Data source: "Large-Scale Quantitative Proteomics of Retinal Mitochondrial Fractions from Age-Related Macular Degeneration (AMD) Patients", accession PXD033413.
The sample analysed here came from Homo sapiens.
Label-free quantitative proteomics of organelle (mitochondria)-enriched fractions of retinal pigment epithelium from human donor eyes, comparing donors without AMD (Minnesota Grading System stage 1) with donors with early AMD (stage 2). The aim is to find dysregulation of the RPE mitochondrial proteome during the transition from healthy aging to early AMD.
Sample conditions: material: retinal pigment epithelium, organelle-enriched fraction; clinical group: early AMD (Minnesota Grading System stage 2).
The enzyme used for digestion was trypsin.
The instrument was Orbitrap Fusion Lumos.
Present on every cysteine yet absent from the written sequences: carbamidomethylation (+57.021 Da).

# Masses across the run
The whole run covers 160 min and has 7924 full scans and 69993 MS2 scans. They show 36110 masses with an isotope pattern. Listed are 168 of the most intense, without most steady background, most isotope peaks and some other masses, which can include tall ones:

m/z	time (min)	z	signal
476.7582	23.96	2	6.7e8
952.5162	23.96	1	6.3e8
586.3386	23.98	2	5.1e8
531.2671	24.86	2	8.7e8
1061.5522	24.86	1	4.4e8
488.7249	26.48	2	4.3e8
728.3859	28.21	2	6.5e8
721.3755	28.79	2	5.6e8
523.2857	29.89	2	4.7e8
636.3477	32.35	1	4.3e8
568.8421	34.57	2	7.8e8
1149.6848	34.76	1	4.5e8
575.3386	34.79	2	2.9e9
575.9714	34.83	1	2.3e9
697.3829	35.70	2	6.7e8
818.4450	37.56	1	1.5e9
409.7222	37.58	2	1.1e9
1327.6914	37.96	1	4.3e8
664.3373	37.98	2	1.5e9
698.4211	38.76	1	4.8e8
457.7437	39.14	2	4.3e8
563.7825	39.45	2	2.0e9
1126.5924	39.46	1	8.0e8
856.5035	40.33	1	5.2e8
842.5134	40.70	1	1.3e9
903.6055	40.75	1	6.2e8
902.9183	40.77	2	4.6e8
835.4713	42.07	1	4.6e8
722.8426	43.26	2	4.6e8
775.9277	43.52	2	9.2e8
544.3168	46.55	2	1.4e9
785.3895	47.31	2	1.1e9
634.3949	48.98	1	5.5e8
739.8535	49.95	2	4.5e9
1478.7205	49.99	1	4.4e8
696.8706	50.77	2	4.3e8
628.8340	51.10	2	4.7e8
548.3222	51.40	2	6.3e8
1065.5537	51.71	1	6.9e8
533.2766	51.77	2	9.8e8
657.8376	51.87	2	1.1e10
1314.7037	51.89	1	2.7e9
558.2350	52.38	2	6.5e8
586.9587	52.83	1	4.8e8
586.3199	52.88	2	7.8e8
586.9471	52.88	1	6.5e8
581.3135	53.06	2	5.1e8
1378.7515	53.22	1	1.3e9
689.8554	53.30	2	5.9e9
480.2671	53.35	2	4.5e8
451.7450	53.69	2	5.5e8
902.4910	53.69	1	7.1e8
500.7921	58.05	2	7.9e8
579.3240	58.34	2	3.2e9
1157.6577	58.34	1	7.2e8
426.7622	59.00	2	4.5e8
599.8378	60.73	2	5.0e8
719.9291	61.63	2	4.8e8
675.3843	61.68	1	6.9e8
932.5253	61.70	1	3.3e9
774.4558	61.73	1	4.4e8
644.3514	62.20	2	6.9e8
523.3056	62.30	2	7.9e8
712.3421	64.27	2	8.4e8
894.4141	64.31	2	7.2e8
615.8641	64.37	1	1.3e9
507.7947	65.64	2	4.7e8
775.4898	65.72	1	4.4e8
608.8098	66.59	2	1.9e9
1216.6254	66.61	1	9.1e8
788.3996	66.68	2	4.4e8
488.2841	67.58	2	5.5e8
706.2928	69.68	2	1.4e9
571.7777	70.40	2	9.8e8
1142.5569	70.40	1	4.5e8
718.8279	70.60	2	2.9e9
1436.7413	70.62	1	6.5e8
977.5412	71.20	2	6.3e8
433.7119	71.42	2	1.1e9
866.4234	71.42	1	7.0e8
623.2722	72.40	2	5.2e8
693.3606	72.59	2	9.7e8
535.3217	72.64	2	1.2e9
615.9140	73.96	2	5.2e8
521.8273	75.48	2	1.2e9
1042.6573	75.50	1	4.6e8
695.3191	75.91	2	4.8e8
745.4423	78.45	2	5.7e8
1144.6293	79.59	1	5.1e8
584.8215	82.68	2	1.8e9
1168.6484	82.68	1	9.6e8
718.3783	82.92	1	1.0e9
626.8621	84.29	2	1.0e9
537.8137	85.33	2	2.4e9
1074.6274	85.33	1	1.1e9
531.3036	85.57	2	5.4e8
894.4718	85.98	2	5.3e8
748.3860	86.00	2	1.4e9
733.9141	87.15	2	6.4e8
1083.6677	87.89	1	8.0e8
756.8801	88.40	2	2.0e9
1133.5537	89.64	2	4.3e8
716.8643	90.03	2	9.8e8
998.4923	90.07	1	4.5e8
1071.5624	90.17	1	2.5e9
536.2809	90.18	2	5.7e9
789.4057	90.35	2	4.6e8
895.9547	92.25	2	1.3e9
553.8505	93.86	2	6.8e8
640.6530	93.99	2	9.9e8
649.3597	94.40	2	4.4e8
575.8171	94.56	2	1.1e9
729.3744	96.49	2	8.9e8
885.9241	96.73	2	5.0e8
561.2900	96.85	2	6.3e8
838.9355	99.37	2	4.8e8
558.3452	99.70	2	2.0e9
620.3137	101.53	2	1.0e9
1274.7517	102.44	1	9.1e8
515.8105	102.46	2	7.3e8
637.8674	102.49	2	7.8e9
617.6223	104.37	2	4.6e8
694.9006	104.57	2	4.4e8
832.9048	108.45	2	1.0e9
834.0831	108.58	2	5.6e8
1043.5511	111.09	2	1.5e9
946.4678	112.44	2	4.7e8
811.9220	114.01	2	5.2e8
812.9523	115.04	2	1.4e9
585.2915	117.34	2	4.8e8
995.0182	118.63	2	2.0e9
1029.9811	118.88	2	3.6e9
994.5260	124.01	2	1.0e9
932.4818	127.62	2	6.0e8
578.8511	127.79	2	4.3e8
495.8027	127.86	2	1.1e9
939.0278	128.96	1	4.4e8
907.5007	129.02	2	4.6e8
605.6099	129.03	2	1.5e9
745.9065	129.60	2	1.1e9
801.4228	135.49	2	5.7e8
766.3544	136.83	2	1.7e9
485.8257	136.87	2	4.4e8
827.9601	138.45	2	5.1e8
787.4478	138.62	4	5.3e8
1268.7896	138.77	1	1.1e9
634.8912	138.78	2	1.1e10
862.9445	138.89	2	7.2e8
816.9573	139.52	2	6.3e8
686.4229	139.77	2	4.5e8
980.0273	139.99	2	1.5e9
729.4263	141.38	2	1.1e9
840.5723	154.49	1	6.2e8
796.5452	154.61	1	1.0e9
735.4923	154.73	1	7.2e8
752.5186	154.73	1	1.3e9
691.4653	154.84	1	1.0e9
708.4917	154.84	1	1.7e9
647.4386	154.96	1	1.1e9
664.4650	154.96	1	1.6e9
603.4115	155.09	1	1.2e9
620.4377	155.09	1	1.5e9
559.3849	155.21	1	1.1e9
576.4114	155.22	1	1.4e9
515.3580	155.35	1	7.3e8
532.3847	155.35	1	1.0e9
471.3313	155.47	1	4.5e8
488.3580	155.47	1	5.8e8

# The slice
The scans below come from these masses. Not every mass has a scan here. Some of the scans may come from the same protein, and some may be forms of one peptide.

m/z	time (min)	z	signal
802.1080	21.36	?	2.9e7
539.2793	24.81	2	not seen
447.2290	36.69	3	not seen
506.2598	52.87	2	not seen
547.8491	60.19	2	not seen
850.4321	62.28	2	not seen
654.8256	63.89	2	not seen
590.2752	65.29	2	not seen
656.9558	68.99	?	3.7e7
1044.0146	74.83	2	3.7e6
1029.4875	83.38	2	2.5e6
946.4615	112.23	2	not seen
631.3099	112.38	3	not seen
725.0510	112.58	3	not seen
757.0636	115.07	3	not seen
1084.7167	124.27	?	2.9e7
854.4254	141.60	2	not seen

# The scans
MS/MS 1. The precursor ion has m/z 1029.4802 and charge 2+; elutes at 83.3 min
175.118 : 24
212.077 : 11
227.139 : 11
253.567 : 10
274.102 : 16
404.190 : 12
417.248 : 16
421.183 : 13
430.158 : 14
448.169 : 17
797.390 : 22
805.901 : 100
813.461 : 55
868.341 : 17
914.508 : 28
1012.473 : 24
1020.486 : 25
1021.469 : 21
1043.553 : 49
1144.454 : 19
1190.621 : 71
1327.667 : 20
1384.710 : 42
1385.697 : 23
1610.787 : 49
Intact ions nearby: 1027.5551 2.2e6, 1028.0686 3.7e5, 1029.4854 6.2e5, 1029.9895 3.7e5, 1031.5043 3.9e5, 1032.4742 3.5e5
First choice: SSSADPEGHFETPIWIER
Match confidence: very strong, 99%
Source protein: Neutral alpha-glucosidase AB (GANAB, Q14697)
Annotation: 175.118 y1, 417.248 y3, 813.461 y6, 914.508 y7, 1043.553 y8, 1190.621 y9, 1327.667 y10, 1384.710 y11, 1610.787 y13, 805.901 y13(2+), 448.169 b5, 868.341 b9, 1144.454 b11, 797.390 y13-NH3(2+), 430.158 b5-H2O, 1020.486 prec-H2O(2+), 274.102 int(SAD), 421.183 int(PEGH)

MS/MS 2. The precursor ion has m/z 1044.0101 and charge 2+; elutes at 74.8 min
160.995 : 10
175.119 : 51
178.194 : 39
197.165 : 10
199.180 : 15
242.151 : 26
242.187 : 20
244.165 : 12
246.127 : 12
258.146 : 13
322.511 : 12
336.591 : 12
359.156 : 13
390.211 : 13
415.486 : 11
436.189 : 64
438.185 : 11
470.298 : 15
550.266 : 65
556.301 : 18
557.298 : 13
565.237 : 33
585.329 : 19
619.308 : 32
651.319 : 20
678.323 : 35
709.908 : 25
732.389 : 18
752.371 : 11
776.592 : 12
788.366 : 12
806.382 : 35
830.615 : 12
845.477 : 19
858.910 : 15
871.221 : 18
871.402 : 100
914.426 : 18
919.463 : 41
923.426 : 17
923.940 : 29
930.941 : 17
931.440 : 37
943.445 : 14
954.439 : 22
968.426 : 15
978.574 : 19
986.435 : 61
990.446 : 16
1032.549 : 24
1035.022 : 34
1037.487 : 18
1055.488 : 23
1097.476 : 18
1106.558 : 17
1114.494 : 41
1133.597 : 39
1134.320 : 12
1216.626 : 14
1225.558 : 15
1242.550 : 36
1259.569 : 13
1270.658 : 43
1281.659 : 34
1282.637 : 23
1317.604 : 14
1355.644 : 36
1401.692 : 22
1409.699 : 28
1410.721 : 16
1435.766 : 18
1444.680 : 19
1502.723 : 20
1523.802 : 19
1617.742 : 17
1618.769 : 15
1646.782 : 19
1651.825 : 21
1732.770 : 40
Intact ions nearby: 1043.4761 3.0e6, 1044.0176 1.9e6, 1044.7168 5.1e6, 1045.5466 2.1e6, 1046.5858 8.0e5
First choice: LKEADEMHTLLQLECEK
Match confidence: very strong, 99%
Source protein: Kinectin (KTN1, Q86UP2)
Annotation: 436.189 y3, 565.237 y4, 678.323 y5, 806.382 y6, 919.463 y7, 1032.549 y8, 1133.597 y9, 1270.658 y10, 1401.692 y11, 858.910 y14(2+), 923.426 y15(2+), 242.187 b2, 557.298 b5, 954.439 b8, 1055.488 b9, 1281.659 b11, 1409.699 b12, 1651.825 b14, 258.146 y2-H2O, 788.366 y6-H2O, 914.426 y15-H2O(2+), 1037.487 b9-H2O, 1035.022 prec-H2O(2+)

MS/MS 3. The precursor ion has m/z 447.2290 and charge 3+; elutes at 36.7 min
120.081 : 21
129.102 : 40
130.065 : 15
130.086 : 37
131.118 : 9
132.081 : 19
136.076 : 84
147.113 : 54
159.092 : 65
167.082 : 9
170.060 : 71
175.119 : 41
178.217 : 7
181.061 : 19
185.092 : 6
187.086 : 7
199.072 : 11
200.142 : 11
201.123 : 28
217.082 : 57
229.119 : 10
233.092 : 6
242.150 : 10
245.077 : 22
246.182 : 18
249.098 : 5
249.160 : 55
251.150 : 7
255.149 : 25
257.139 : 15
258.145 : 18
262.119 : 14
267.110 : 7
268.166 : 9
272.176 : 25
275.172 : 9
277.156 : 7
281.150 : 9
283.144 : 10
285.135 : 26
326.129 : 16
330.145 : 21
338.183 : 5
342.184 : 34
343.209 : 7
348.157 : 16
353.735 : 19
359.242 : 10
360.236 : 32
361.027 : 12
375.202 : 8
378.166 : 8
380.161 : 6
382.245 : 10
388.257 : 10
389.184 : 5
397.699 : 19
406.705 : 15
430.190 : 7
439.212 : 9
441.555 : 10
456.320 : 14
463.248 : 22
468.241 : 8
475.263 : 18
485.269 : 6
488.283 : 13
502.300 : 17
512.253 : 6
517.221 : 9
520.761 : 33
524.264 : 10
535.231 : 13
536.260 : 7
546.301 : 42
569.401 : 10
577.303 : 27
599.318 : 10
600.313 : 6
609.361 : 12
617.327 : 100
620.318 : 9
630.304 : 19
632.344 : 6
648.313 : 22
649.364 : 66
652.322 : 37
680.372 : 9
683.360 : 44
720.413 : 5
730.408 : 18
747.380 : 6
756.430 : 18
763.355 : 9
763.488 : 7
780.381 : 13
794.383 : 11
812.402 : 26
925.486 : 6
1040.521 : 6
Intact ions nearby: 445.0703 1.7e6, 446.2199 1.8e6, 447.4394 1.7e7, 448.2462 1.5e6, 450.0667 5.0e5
First choice: WLDIEHADGKR
Match confidence: very strong, 99%
Source protein: Neutral alpha-glucosidase AB (GANAB, Q14697)
Annotation: 175.119 y1, 360.236 y3, 475.263 y4, 546.301 y5, 683.360 y6, 342.184 y6(2+), 812.402 y7, 406.705 y7(2+), 925.486 y8, 463.248 y8(2+), 1040.521 y9, 520.761 y9(2+), 577.303 y10(2+), 794.383 b6, 397.699 b6(2+), 343.209 y3-NH3, 272.176 a2, 441.555 prec-NH3(3+), 159.092 imm W

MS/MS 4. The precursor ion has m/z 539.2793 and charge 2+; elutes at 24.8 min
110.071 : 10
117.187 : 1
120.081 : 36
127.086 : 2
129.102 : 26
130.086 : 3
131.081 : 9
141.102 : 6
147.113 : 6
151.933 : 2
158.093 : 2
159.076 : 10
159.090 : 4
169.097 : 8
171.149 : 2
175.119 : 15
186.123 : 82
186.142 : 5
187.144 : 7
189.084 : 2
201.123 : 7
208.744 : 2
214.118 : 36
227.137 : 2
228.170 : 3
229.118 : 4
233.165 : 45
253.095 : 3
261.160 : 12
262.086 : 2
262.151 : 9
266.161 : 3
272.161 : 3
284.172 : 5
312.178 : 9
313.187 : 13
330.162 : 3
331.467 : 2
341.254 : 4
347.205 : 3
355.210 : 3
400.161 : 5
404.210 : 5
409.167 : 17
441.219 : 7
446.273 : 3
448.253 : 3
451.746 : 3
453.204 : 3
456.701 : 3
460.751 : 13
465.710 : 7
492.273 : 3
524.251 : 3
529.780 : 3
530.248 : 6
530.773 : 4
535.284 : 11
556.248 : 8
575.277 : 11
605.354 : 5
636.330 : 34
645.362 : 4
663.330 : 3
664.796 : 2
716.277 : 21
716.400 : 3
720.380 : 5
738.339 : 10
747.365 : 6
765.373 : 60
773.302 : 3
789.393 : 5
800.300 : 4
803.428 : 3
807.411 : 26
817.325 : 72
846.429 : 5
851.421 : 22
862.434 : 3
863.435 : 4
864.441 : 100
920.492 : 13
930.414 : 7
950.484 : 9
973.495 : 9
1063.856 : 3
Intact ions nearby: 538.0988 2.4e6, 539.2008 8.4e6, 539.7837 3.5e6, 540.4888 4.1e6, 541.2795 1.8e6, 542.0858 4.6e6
First choice: NVVETSSSVR
Match confidence: very strong, 99%
Source protein: Kinectin (KTN1, Q86UP2)
Annotation: 175.119 y1, 448.253 y4, 535.284 y5, 636.330 y6, 765.373 y7, 864.441 y8, 214.118 b2, 313.187 b3, 158.093 y1-NH3, 747.365 y7-H2O, 846.429 y8-H2O, 186.123 a2

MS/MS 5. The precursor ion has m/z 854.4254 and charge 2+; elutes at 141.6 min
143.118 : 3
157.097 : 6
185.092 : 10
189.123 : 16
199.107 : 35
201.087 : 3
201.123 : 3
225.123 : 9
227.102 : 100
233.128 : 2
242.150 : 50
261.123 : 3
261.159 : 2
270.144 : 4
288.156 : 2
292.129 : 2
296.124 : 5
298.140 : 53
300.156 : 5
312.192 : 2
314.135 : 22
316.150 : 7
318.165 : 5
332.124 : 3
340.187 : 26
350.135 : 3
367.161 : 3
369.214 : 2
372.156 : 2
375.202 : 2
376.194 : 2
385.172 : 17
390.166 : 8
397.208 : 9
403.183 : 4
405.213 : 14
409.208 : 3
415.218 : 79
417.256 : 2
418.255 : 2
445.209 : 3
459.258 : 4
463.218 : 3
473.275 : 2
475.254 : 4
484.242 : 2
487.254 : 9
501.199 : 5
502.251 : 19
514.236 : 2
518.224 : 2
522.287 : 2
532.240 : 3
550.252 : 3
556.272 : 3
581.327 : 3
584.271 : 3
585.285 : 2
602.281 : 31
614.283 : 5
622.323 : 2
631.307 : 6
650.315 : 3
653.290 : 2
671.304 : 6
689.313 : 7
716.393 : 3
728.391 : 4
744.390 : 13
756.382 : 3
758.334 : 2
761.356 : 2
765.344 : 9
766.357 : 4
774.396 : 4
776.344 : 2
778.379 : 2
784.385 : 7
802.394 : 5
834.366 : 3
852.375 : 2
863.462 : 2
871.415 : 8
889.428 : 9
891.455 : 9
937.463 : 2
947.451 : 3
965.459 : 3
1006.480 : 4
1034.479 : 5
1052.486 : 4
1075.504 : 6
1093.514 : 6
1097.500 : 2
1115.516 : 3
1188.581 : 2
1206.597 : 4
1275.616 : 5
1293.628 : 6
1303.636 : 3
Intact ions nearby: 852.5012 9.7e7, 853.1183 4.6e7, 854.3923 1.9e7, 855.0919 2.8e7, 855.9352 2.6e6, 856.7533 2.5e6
First choice: LQYPELFDSLSPEAV
Match confidence: very strong, 99%
Source protein: Retinaldehyde-binding protein 1 (RLBP1, P12271)
Annotation: 189.123 y2, 318.165 y3, 415.218 y4, 502.251 y5, 1303.636 y12, 242.150 b2, 405.213 b3, 631.307 b5, 744.390 b6, 891.455 b7, 1006.480 b8, 1093.514 b9, 1206.597 b10, 1293.628 b11, 300.156 y3-H2O, 397.208 y4-H2O, 484.242 y5-H2O, 225.123 b2-NH3, 614.283 b5-NH3, 1075.504 b9-H2O, 1188.581 b10-H2O, 1275.616 b11-H2O, 716.393 a6, 863.462 a7, 270.144 int(SLS-H2O), 288.156 int(SLS), 296.124 int(SPE-H2O), 298.140 int(PEA), 314.135 int(SPE), 316.150 int(DSL), 332.124 int(FDS-H2O), 340.187 int(PEL), 350.135 int(FDS), 372.156 int(YPE-H2O), 385.172 int(SPEA), 390.166 int(YPE), 403.183 int(DSLS), 463.218 int(LFDS), 487.254 int(PELF), 518.224 int(QYPE), 602.281 int(PELFD), 689.313 int(PELFDS)

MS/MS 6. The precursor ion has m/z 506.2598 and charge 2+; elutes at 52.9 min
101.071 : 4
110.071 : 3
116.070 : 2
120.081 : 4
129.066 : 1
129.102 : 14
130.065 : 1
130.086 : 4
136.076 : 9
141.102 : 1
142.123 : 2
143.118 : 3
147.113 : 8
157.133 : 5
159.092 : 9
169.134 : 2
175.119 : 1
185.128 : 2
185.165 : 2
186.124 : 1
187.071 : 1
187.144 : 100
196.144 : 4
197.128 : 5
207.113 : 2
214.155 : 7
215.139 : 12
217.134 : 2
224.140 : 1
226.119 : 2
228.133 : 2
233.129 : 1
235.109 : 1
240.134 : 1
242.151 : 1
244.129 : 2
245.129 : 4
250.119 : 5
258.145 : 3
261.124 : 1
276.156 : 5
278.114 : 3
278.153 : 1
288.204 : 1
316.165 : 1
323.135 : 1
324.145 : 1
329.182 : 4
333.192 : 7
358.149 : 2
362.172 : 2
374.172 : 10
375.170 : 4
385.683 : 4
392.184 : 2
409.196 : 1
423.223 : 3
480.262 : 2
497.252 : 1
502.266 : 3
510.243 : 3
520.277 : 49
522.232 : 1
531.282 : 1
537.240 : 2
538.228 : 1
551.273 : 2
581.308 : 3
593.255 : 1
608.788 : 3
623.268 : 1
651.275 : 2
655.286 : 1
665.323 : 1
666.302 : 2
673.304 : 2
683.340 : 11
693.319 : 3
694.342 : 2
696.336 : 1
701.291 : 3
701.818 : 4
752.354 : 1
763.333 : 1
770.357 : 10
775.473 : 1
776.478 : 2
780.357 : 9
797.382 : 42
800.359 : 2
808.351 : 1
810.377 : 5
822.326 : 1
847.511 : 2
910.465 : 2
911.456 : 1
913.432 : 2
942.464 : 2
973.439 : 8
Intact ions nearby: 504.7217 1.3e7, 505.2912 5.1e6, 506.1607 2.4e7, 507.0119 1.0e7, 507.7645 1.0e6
First choice: TINYPFEK
Match confidence: very strong, 99%
Source protein: NADH dehydrogenase [ubiquinone] iron-sulfur protein 8, mitochondrial (NDUFS8, O00217)
Annotation: 147.113 y1, 276.156 y2, 423.223 y3, 520.277 y4, 683.340 y5, 797.382 y6, 910.465 y7, 215.139 b2, 329.182 b3, 129.102 y1-H2O, 130.086 y1-NH3, 258.145 y2-H2O, 502.266 y4-H2O, 665.323 y5-H2O, 780.357 y6-NH3, 197.128 b2-H2O, 187.144 a2, 497.252 prec-H2O(2+), 217.134 int(PF-CO), 228.133 int(IN), 233.129 int(YP-CO), 245.129 int(PF), 250.119 int(NY-CO), 261.124 int(YP), 278.114 int(NY), 374.172 int(PFE), 522.232 int(NYPF), 120.081 imm F, 136.076 imm Y

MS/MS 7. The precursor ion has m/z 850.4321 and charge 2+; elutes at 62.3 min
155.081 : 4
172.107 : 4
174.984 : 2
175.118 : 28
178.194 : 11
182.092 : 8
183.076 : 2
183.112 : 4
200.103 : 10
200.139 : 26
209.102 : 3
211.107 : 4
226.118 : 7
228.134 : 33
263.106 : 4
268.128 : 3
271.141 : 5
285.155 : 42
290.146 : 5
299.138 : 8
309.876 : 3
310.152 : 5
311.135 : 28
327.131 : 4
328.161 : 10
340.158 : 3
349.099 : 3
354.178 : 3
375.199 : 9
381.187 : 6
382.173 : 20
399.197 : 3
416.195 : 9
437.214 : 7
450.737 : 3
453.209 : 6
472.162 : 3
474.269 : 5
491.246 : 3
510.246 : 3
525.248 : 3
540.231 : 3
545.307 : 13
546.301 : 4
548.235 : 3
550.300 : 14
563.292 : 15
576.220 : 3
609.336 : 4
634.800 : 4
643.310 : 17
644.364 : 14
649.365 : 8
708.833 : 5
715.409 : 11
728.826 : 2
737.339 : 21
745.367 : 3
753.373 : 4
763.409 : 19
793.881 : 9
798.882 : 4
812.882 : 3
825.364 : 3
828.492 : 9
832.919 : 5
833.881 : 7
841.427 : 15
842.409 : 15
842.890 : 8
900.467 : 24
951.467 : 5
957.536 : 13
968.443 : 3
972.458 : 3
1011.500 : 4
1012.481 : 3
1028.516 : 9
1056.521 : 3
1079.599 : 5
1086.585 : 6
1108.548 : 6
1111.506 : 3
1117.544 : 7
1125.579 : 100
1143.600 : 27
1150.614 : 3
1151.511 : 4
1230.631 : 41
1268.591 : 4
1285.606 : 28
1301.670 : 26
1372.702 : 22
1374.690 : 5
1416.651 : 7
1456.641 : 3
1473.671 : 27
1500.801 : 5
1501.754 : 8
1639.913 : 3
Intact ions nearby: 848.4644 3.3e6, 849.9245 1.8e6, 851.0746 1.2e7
First choice: QAQAASGEELAVAVAER
Match confidence: very strong, 99%
Source protein: Retinaldehyde-binding protein 1 (RLBP1, P12271)
Annotation: 175.118 y1, 375.199 y3, 474.269 y4, 545.307 y5, 644.364 y6, 715.409 y7, 828.492 y8, 957.536 y9, 1086.585 y10, 1143.600 y11, 1230.631 y12, 1301.670 y13, 1372.702 y14, 200.103 b2, 328.161 b3, 399.197 b4, 1125.579 y11-H2O, 563.292 y11-H2O(2+), 182.092 b2-H2O, 183.076 b2-NH3, 310.152 b3-H2O, 311.135 b3-NH3, 381.187 b4-H2O, 382.173 b4-NH3, 453.209 b5-NH3, 968.443 b10-NH3, 172.107 a2, 841.427 prec-H2O(2+), 271.141 int(AQA)

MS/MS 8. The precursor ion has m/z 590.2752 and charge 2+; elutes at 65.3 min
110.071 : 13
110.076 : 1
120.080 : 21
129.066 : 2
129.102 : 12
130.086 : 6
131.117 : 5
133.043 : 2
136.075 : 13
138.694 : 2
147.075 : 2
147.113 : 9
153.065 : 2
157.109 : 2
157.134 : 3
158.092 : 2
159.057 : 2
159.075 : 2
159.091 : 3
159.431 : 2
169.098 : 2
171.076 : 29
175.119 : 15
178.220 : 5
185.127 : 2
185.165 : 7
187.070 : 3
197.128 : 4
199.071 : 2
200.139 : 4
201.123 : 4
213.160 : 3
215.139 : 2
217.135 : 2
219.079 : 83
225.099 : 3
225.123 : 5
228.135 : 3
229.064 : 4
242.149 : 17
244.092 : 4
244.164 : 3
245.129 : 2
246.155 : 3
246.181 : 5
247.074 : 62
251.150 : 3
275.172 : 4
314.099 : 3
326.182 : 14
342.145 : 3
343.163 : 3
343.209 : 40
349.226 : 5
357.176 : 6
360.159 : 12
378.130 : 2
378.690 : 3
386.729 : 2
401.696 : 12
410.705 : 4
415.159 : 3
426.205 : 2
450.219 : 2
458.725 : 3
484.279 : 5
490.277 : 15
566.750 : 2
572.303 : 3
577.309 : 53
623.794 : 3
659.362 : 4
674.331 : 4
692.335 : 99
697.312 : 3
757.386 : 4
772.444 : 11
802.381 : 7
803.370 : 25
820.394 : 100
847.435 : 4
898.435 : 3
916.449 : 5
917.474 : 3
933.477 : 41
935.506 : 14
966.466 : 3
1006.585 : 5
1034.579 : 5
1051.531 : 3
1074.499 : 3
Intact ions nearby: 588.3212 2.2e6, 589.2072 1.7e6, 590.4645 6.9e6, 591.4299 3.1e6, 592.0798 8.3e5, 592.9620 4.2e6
First choice: DMLQDSFPAR
Match confidence: very strong, 99%
Source protein: Retinaldehyde-binding protein 1 (RLBP1, P12271)
Annotation: 175.119 y1, 246.155 y2, 343.209 y3, 490.277 y4, 577.309 y5, 692.335 y6, 820.394 y7, 410.705 y7(2+), 933.477 y8, 247.074 b2, 360.159 b3, 157.109 y1-H2O, 158.092 y1-NH3, 326.182 y3-NH3, 674.331 y6-H2O, 802.381 y7-H2O, 803.370 y7-NH3, 401.696 y7-H2O(2+), 916.449 y8-NH3, 458.725 y8-NH3(2+), 229.064 b2-H2O, 342.145 b3-H2O, 219.079 a2, 169.098 int(PA), 217.135 int(ML-CO), 242.149 int(LQ), 244.092 int(QD), 245.129 int(ML), 357.176 int(LQD), 120.080 imm F

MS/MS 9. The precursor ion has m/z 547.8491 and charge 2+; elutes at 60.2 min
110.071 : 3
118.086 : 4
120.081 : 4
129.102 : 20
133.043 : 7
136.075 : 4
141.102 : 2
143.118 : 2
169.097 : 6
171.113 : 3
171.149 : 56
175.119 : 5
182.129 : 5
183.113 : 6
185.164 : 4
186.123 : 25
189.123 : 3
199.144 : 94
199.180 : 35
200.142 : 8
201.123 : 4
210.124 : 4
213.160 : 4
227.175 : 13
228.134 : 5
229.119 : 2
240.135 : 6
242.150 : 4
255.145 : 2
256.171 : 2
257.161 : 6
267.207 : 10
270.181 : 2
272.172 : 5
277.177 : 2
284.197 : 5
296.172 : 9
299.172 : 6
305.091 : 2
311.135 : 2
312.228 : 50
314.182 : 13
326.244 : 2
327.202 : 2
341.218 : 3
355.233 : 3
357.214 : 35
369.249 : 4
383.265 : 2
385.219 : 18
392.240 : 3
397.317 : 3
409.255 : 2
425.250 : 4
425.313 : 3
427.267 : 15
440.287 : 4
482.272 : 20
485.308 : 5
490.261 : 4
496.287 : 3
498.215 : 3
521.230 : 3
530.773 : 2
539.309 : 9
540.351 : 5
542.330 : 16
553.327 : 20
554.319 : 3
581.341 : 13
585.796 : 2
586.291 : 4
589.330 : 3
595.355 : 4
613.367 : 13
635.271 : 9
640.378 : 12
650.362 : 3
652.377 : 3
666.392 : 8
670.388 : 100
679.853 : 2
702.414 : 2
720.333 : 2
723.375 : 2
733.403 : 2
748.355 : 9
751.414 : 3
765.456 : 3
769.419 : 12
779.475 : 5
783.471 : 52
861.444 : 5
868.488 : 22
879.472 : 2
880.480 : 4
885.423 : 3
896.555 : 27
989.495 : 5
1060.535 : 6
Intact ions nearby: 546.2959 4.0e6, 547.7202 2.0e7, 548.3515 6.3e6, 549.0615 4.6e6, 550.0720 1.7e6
First choice: VVIIGAGKPAAV
Match confidence: very strong, 99%
Source protein: Neutral alpha-glucosidase AB (GANAB, Q14697)
Annotation: 118.086 y1, 189.123 y2, 357.214 y4, 485.308 y5, 542.330 y6, 613.367 y7, 670.388 y8, 783.471 y9, 392.240 y9(2+), 896.555 y10, 199.144 b2, 312.228 b3, 425.313 b4, 171.113 y2-H2O, 242.150 y3-H2O, 171.149 a2, 397.317 a4, 141.102 int(PA-CO), 169.097 int(PA), 185.164 int(VI-CO), 186.123 int(GK), 199.180 int(II-CO), 213.160 int(VI), 227.175 int(II), 240.135 int(PAA), 257.161 int(AGK), 284.197 int(IIG), 299.172 int(IGAG), 314.182 int(GAGK), 326.244 int(VII), 355.233 int(IIGA), 383.265 int(VIIG)

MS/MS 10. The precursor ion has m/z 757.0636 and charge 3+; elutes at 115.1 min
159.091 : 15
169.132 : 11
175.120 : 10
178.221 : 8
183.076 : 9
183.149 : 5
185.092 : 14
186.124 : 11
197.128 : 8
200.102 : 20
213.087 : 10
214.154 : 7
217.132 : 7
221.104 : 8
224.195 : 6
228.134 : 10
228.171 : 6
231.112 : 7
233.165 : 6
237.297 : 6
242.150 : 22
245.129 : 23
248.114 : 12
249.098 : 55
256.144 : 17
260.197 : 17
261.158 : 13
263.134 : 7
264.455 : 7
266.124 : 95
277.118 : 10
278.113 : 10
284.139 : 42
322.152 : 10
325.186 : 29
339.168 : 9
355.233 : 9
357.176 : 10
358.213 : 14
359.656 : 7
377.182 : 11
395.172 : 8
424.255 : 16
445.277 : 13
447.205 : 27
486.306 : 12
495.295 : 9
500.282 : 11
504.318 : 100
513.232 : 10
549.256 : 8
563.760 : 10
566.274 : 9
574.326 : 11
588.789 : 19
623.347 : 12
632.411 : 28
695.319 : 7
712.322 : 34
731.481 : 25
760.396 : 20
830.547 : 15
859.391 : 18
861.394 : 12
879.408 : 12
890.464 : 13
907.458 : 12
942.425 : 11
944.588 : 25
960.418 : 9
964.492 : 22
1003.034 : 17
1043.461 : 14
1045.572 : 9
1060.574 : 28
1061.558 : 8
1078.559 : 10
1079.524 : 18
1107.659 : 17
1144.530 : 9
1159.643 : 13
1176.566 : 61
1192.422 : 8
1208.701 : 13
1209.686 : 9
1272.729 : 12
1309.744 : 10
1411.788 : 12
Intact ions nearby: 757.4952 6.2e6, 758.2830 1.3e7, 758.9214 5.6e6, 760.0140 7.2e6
First choice: HQPWYFTTTYNVVKPFLK
Match confidence: very strong, 99%
Source protein: Retinaldehyde-binding protein 1 (RLBP1, P12271)
Annotation: 260.197 y2, 504.318 y4, 632.411 y5, 731.481 y6, 830.547 y7, 944.588 y8, 1107.659 y9, 1208.701 y10, 1309.744 y11, 266.124 b2, 549.256 b4, 712.322 b5, 859.391 b6, 486.306 y4-H2O, 248.114 b2-H2O, 249.098 b2-NH3, 942.425 b7-H2O, 1043.461 b8-H2O, 1144.530 b9-H2O, 358.213 int(PFL), 377.182 int(YNV), 447.205 int(PWY), 513.232 int(YFTT), 695.319 int(PWYFT), 159.091 imm W

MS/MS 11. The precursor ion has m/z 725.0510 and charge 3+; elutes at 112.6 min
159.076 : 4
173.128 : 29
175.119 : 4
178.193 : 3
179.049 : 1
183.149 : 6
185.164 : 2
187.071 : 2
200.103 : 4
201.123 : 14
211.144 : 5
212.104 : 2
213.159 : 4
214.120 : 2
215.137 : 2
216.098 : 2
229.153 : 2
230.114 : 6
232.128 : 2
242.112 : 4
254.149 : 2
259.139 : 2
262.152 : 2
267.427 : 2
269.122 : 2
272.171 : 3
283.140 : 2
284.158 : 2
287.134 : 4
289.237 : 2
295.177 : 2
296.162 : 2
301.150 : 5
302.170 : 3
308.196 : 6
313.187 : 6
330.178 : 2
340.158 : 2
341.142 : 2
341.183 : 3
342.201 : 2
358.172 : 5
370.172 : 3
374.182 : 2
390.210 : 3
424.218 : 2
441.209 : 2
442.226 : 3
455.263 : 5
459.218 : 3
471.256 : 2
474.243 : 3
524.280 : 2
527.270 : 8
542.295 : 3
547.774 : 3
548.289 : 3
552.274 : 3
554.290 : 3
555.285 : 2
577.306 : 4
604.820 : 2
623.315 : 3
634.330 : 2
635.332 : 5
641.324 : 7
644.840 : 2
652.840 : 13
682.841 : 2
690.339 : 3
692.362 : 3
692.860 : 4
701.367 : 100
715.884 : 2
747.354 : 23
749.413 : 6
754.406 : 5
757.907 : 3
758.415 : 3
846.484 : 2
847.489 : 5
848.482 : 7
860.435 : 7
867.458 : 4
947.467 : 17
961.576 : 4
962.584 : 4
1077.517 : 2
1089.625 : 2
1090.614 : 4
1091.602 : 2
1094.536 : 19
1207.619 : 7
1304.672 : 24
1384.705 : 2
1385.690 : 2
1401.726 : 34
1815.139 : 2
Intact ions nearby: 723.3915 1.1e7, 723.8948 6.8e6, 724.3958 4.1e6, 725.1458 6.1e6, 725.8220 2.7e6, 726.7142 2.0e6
First choice: SLTGTQALPPLFSLGYHQSR
Match confidence: very strong, 99%
Source protein: Neutral alpha-glucosidase AB (GANAB, Q14697)
Annotation: 175.119 y1, 262.152 y2, 390.210 y3, 527.270 y4, 690.339 y5, 747.354 y6, 374.182 y6(2+), 860.435 y7, 947.467 y8, 474.243 y8(2+), 1094.536 y9, 547.774 y9(2+), 1207.619 y10, 1304.672 y11, 652.840 y11(2+), 1401.726 y12, 701.367 y12(2+), 757.907 y13(2+), 201.123 b2, 302.170 b3, 1077.517 y9-NH3, 1384.705 y12-NH3, 692.362 y12-H2O(2+), 692.860 y12-NH3(2+), 284.158 b3-H2O, 341.183 b4-H2O, 442.226 b5-H2O, 641.324 b7-H2O, 754.406 b8-H2O, 173.128 a2, 159.076 int(TG), 183.149 int(LP-CO), 200.103 int(QA), 211.144 int(LP), 212.104 int(TQ-H2O), 215.137 int(LT), 216.098 int(QS), 230.114 int(TQ), 269.122 int(GTQ-H2O), 283.140 int(TQA-H2O), 287.134 int(GTQ), 301.150 int(TQA), 308.196 int(LPP), 313.187 int(QAL), 358.172 int(GTQA), 455.263 int(PPLF), 542.295 int(PPLFS), 758.415 y13(2+)+i

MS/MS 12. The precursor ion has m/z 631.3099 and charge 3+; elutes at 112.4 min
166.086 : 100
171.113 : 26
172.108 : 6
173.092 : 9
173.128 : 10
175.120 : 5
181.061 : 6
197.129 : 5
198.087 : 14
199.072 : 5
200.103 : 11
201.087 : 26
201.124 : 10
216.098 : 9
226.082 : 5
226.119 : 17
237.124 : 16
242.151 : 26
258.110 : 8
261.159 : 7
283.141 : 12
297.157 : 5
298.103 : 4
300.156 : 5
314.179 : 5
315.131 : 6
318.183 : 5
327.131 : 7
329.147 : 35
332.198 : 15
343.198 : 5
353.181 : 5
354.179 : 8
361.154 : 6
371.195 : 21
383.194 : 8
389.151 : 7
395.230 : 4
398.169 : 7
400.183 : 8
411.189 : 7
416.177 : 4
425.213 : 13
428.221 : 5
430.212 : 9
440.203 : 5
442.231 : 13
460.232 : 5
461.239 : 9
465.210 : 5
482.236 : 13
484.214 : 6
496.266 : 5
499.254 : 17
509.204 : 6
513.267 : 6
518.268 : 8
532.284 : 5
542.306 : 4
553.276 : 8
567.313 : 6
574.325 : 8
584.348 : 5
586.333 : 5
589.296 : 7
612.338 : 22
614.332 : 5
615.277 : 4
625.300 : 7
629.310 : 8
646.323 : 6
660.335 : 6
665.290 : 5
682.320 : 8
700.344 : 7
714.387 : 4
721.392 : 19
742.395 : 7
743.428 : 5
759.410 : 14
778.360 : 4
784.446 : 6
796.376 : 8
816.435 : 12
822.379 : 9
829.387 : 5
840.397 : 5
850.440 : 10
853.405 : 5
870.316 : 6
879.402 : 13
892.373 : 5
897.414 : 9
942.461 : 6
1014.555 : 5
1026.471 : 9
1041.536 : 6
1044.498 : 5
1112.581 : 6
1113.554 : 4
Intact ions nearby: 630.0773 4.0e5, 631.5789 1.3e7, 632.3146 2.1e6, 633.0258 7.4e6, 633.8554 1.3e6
First choice: AVAEQLFGPQAQAENTAF
Match confidence: very strong, 99%
Source protein: Retinaldehyde-binding protein 1 (RLBP1, P12271)
Annotation: 166.086 y1, 237.124 y2, 171.113 b2, 242.151 b3, 371.195 b4, 499.254 b5, 612.338 b6, 759.410 b7, 816.435 b8, 1041.536 b10, 1112.581 b11, 353.181 b4-H2O, 343.198 a4, 625.300 prec-H2O(3+), 283.141 int(GPQ), 297.157 int(PQA), 300.156 int(VAE), 315.131 int(AEN), 318.183 int(LFG), 329.147 int(AEQ), 354.179 int(GPQA), 400.183 int(AQAE), 416.177 int(AENT), 425.213 int(PQAQ), 430.212 int(FGPQ), 442.231 int(AEQL)

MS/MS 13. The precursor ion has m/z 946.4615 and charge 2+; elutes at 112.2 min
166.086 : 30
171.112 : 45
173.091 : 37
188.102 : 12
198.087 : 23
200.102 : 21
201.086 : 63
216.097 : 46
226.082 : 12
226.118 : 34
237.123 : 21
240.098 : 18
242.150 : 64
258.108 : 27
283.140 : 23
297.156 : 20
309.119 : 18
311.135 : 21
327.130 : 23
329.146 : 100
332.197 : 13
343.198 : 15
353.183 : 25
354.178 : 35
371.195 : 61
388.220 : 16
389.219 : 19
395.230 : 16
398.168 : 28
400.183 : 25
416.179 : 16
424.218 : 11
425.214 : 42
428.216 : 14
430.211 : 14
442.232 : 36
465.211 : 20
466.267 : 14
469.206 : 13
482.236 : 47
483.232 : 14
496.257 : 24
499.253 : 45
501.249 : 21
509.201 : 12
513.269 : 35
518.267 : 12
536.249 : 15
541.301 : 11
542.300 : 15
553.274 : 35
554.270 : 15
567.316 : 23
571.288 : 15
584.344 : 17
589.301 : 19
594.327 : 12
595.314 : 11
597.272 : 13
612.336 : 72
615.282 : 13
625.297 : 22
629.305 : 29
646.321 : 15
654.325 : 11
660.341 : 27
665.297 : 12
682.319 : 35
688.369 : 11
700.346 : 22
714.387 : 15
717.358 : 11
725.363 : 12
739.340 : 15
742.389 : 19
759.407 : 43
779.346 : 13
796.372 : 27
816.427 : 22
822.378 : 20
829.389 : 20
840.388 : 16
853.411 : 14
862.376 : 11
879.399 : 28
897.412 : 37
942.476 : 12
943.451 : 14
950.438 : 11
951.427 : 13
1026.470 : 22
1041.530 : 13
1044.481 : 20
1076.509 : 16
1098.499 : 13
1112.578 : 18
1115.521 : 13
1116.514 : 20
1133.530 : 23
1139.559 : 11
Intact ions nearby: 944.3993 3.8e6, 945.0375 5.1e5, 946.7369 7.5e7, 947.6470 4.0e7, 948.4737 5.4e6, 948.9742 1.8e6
The same neutral mass as scan 12, in a different charge state and at about the same time. Recurring here: scan 12's b5, b6, b7, b8, b10, b11, y1 and y2.
First choice: AVAEQLFGPQAQAENTAF
Match confidence: very strong, 99%
Source protein: Retinaldehyde-binding protein 1 (RLBP1, P12271)
Annotation: 166.086 y1, 237.123 y2, 1076.509 y10, 1133.530 y11, 171.112 b2, 242.150 b3, 371.195 b4, 499.253 b5, 612.336 b6, 759.407 b7, 816.427 b8, 1041.530 b10, 1112.578 b11, 1115.521 y11-H2O, 1116.514 y11-NH3, 353.183 b4-H2O, 594.327 b6-H2O, 595.314 b6-NH3, 742.389 b7-NH3, 343.198 a4, 584.344 a6, 283.140 int(GPQ), 297.156 int(PQA), 311.135 int(AEQ-H2O), 329.146 int(AEQ), 354.178 int(GPQA), 389.219 int(QLF), 400.183 int(AQAE), 416.179 int(AENT), 425.214 int(PQAQ), 428.216 int(VAEQ), 430.211 int(FGPQ), 442.232 int(AEQL), 625.297 int(PQAQAE)

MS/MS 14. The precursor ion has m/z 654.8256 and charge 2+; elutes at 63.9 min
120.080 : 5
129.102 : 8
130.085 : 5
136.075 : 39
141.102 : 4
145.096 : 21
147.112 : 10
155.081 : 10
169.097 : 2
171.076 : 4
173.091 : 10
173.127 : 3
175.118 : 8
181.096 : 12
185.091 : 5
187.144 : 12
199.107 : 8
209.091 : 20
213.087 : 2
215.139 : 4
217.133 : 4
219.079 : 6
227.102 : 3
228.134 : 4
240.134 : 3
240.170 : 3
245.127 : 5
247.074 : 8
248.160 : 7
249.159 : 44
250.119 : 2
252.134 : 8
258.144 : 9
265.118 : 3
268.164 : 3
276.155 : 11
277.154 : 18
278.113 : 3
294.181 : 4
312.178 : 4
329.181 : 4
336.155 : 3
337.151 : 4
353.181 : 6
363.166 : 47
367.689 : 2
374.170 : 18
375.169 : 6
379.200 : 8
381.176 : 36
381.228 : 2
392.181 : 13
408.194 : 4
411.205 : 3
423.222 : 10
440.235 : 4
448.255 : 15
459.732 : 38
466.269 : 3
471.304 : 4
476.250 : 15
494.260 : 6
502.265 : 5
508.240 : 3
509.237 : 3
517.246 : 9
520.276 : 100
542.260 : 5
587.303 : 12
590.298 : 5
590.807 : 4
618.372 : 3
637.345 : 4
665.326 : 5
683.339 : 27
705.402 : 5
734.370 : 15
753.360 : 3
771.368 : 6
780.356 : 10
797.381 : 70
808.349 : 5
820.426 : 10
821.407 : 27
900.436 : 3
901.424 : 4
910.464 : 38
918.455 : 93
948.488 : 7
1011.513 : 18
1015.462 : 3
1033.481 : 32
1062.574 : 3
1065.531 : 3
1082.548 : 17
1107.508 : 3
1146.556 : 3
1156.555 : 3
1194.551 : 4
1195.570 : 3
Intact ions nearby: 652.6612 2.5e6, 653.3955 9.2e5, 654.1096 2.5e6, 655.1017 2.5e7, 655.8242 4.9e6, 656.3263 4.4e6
Compared with scan 6, the neutral mass is about 297.13 Da heavier. The peaks in common include that scan's y1, y2, y3, y4, y5, y6 and y7.
First choice: EPATINYPFEK
Match confidence: very strong, 99%
Source protein: NADH dehydrogenase [ubiquinone] iron-sulfur protein 8, mitochondrial (NDUFS8, O00217)
Annotation: 147.112 y1, 276.155 y2, 423.222 y3, 520.276 y4, 683.339 y5, 797.381 y6, 910.464 y7, 1011.513 y8, 1082.548 y9, 590.298 y10(2+), 227.102 b2, 129.102 y1-H2O, 130.085 y1-NH3, 258.144 y2-H2O, 502.265 y4-H2O, 665.326 y5-H2O, 780.356 y6-NH3, 1065.531 y9-NH3, 209.091 b2-H2O, 381.176 b4-H2O, 494.260 b5-H2O, 771.368 b7-H2O, 199.107 a2, 141.102 int(PA-CO), 145.096 int(AT-CO), 155.081 int(AT-H2O), 169.097 int(PA), 173.091 int(AT), 187.144 int(TI-CO), 215.139 int(TI), 217.133 int(PF-CO), 228.134 int(IN), 245.127 int(PF), 250.119 int(NY-CO), 278.113 int(NY), 329.181 int(TIN), 374.170 int(PFE), 408.194 int(YPF), 120.080 imm F, 136.075 imm Y

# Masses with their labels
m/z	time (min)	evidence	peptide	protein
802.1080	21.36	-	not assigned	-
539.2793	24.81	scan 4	NVVETSSSVR	KTN1
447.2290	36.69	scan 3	WLDIEHADGKR	GANAB
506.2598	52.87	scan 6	TINYPFEK	NDUFS8
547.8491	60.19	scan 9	VVIIGAGKPAAV	GANAB
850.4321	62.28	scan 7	QAQAASGEELAVAVAER	RLBP1
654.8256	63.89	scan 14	EPATINYPFEK	NDUFS8
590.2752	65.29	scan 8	DMLQDSFPAR	RLBP1
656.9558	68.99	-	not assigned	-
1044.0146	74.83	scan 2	LKEADEMHTLLQLECEK	KTN1
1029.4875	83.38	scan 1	SSSADPEGHFETPIWIER	GANAB
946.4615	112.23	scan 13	AVAEQLFGPQAQAENTAF	RLBP1
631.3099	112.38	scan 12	AVAEQLFGPQAQAENTAF	RLBP1
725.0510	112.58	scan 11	SLTGTQALPPLFSLGYHQSR	GANAB
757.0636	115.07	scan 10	HQPWYFTTTYNVVKPFLK	RLBP1
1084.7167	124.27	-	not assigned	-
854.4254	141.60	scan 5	LQYPELFDSLSPEAV	RLBP1

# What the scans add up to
- Scans 1, 3, 9 and 11: 4 peptides of Neutral alpha-glucosidase AB (GANAB, Q14697). These scans cover residues 381-400, 427-437 and 874-903 of its 944 residues.
- Scans 2 and 4: 2 peptides of Kinectin (KTN1, Q86UP2). These scans cover residues 103-112 and 1122-1138 of its 1357 residues.
- Scans 5, 7, 8, 10, 12 and 13: 5 peptides of Retinaldehyde-binding protein 1 (RLBP1, P12271). These scans cover residues 71-87, 122-136, 225-234, 242-259 and 300-317 of its 317 residues.
- Scans 6 and 14: 2 peptides of NADH dehydrogenase [ubiquinone] iron-sulfur protein 8, mitochondrial (NDUFS8, O00217). These scans cover residues 78-88 of its 210 residues.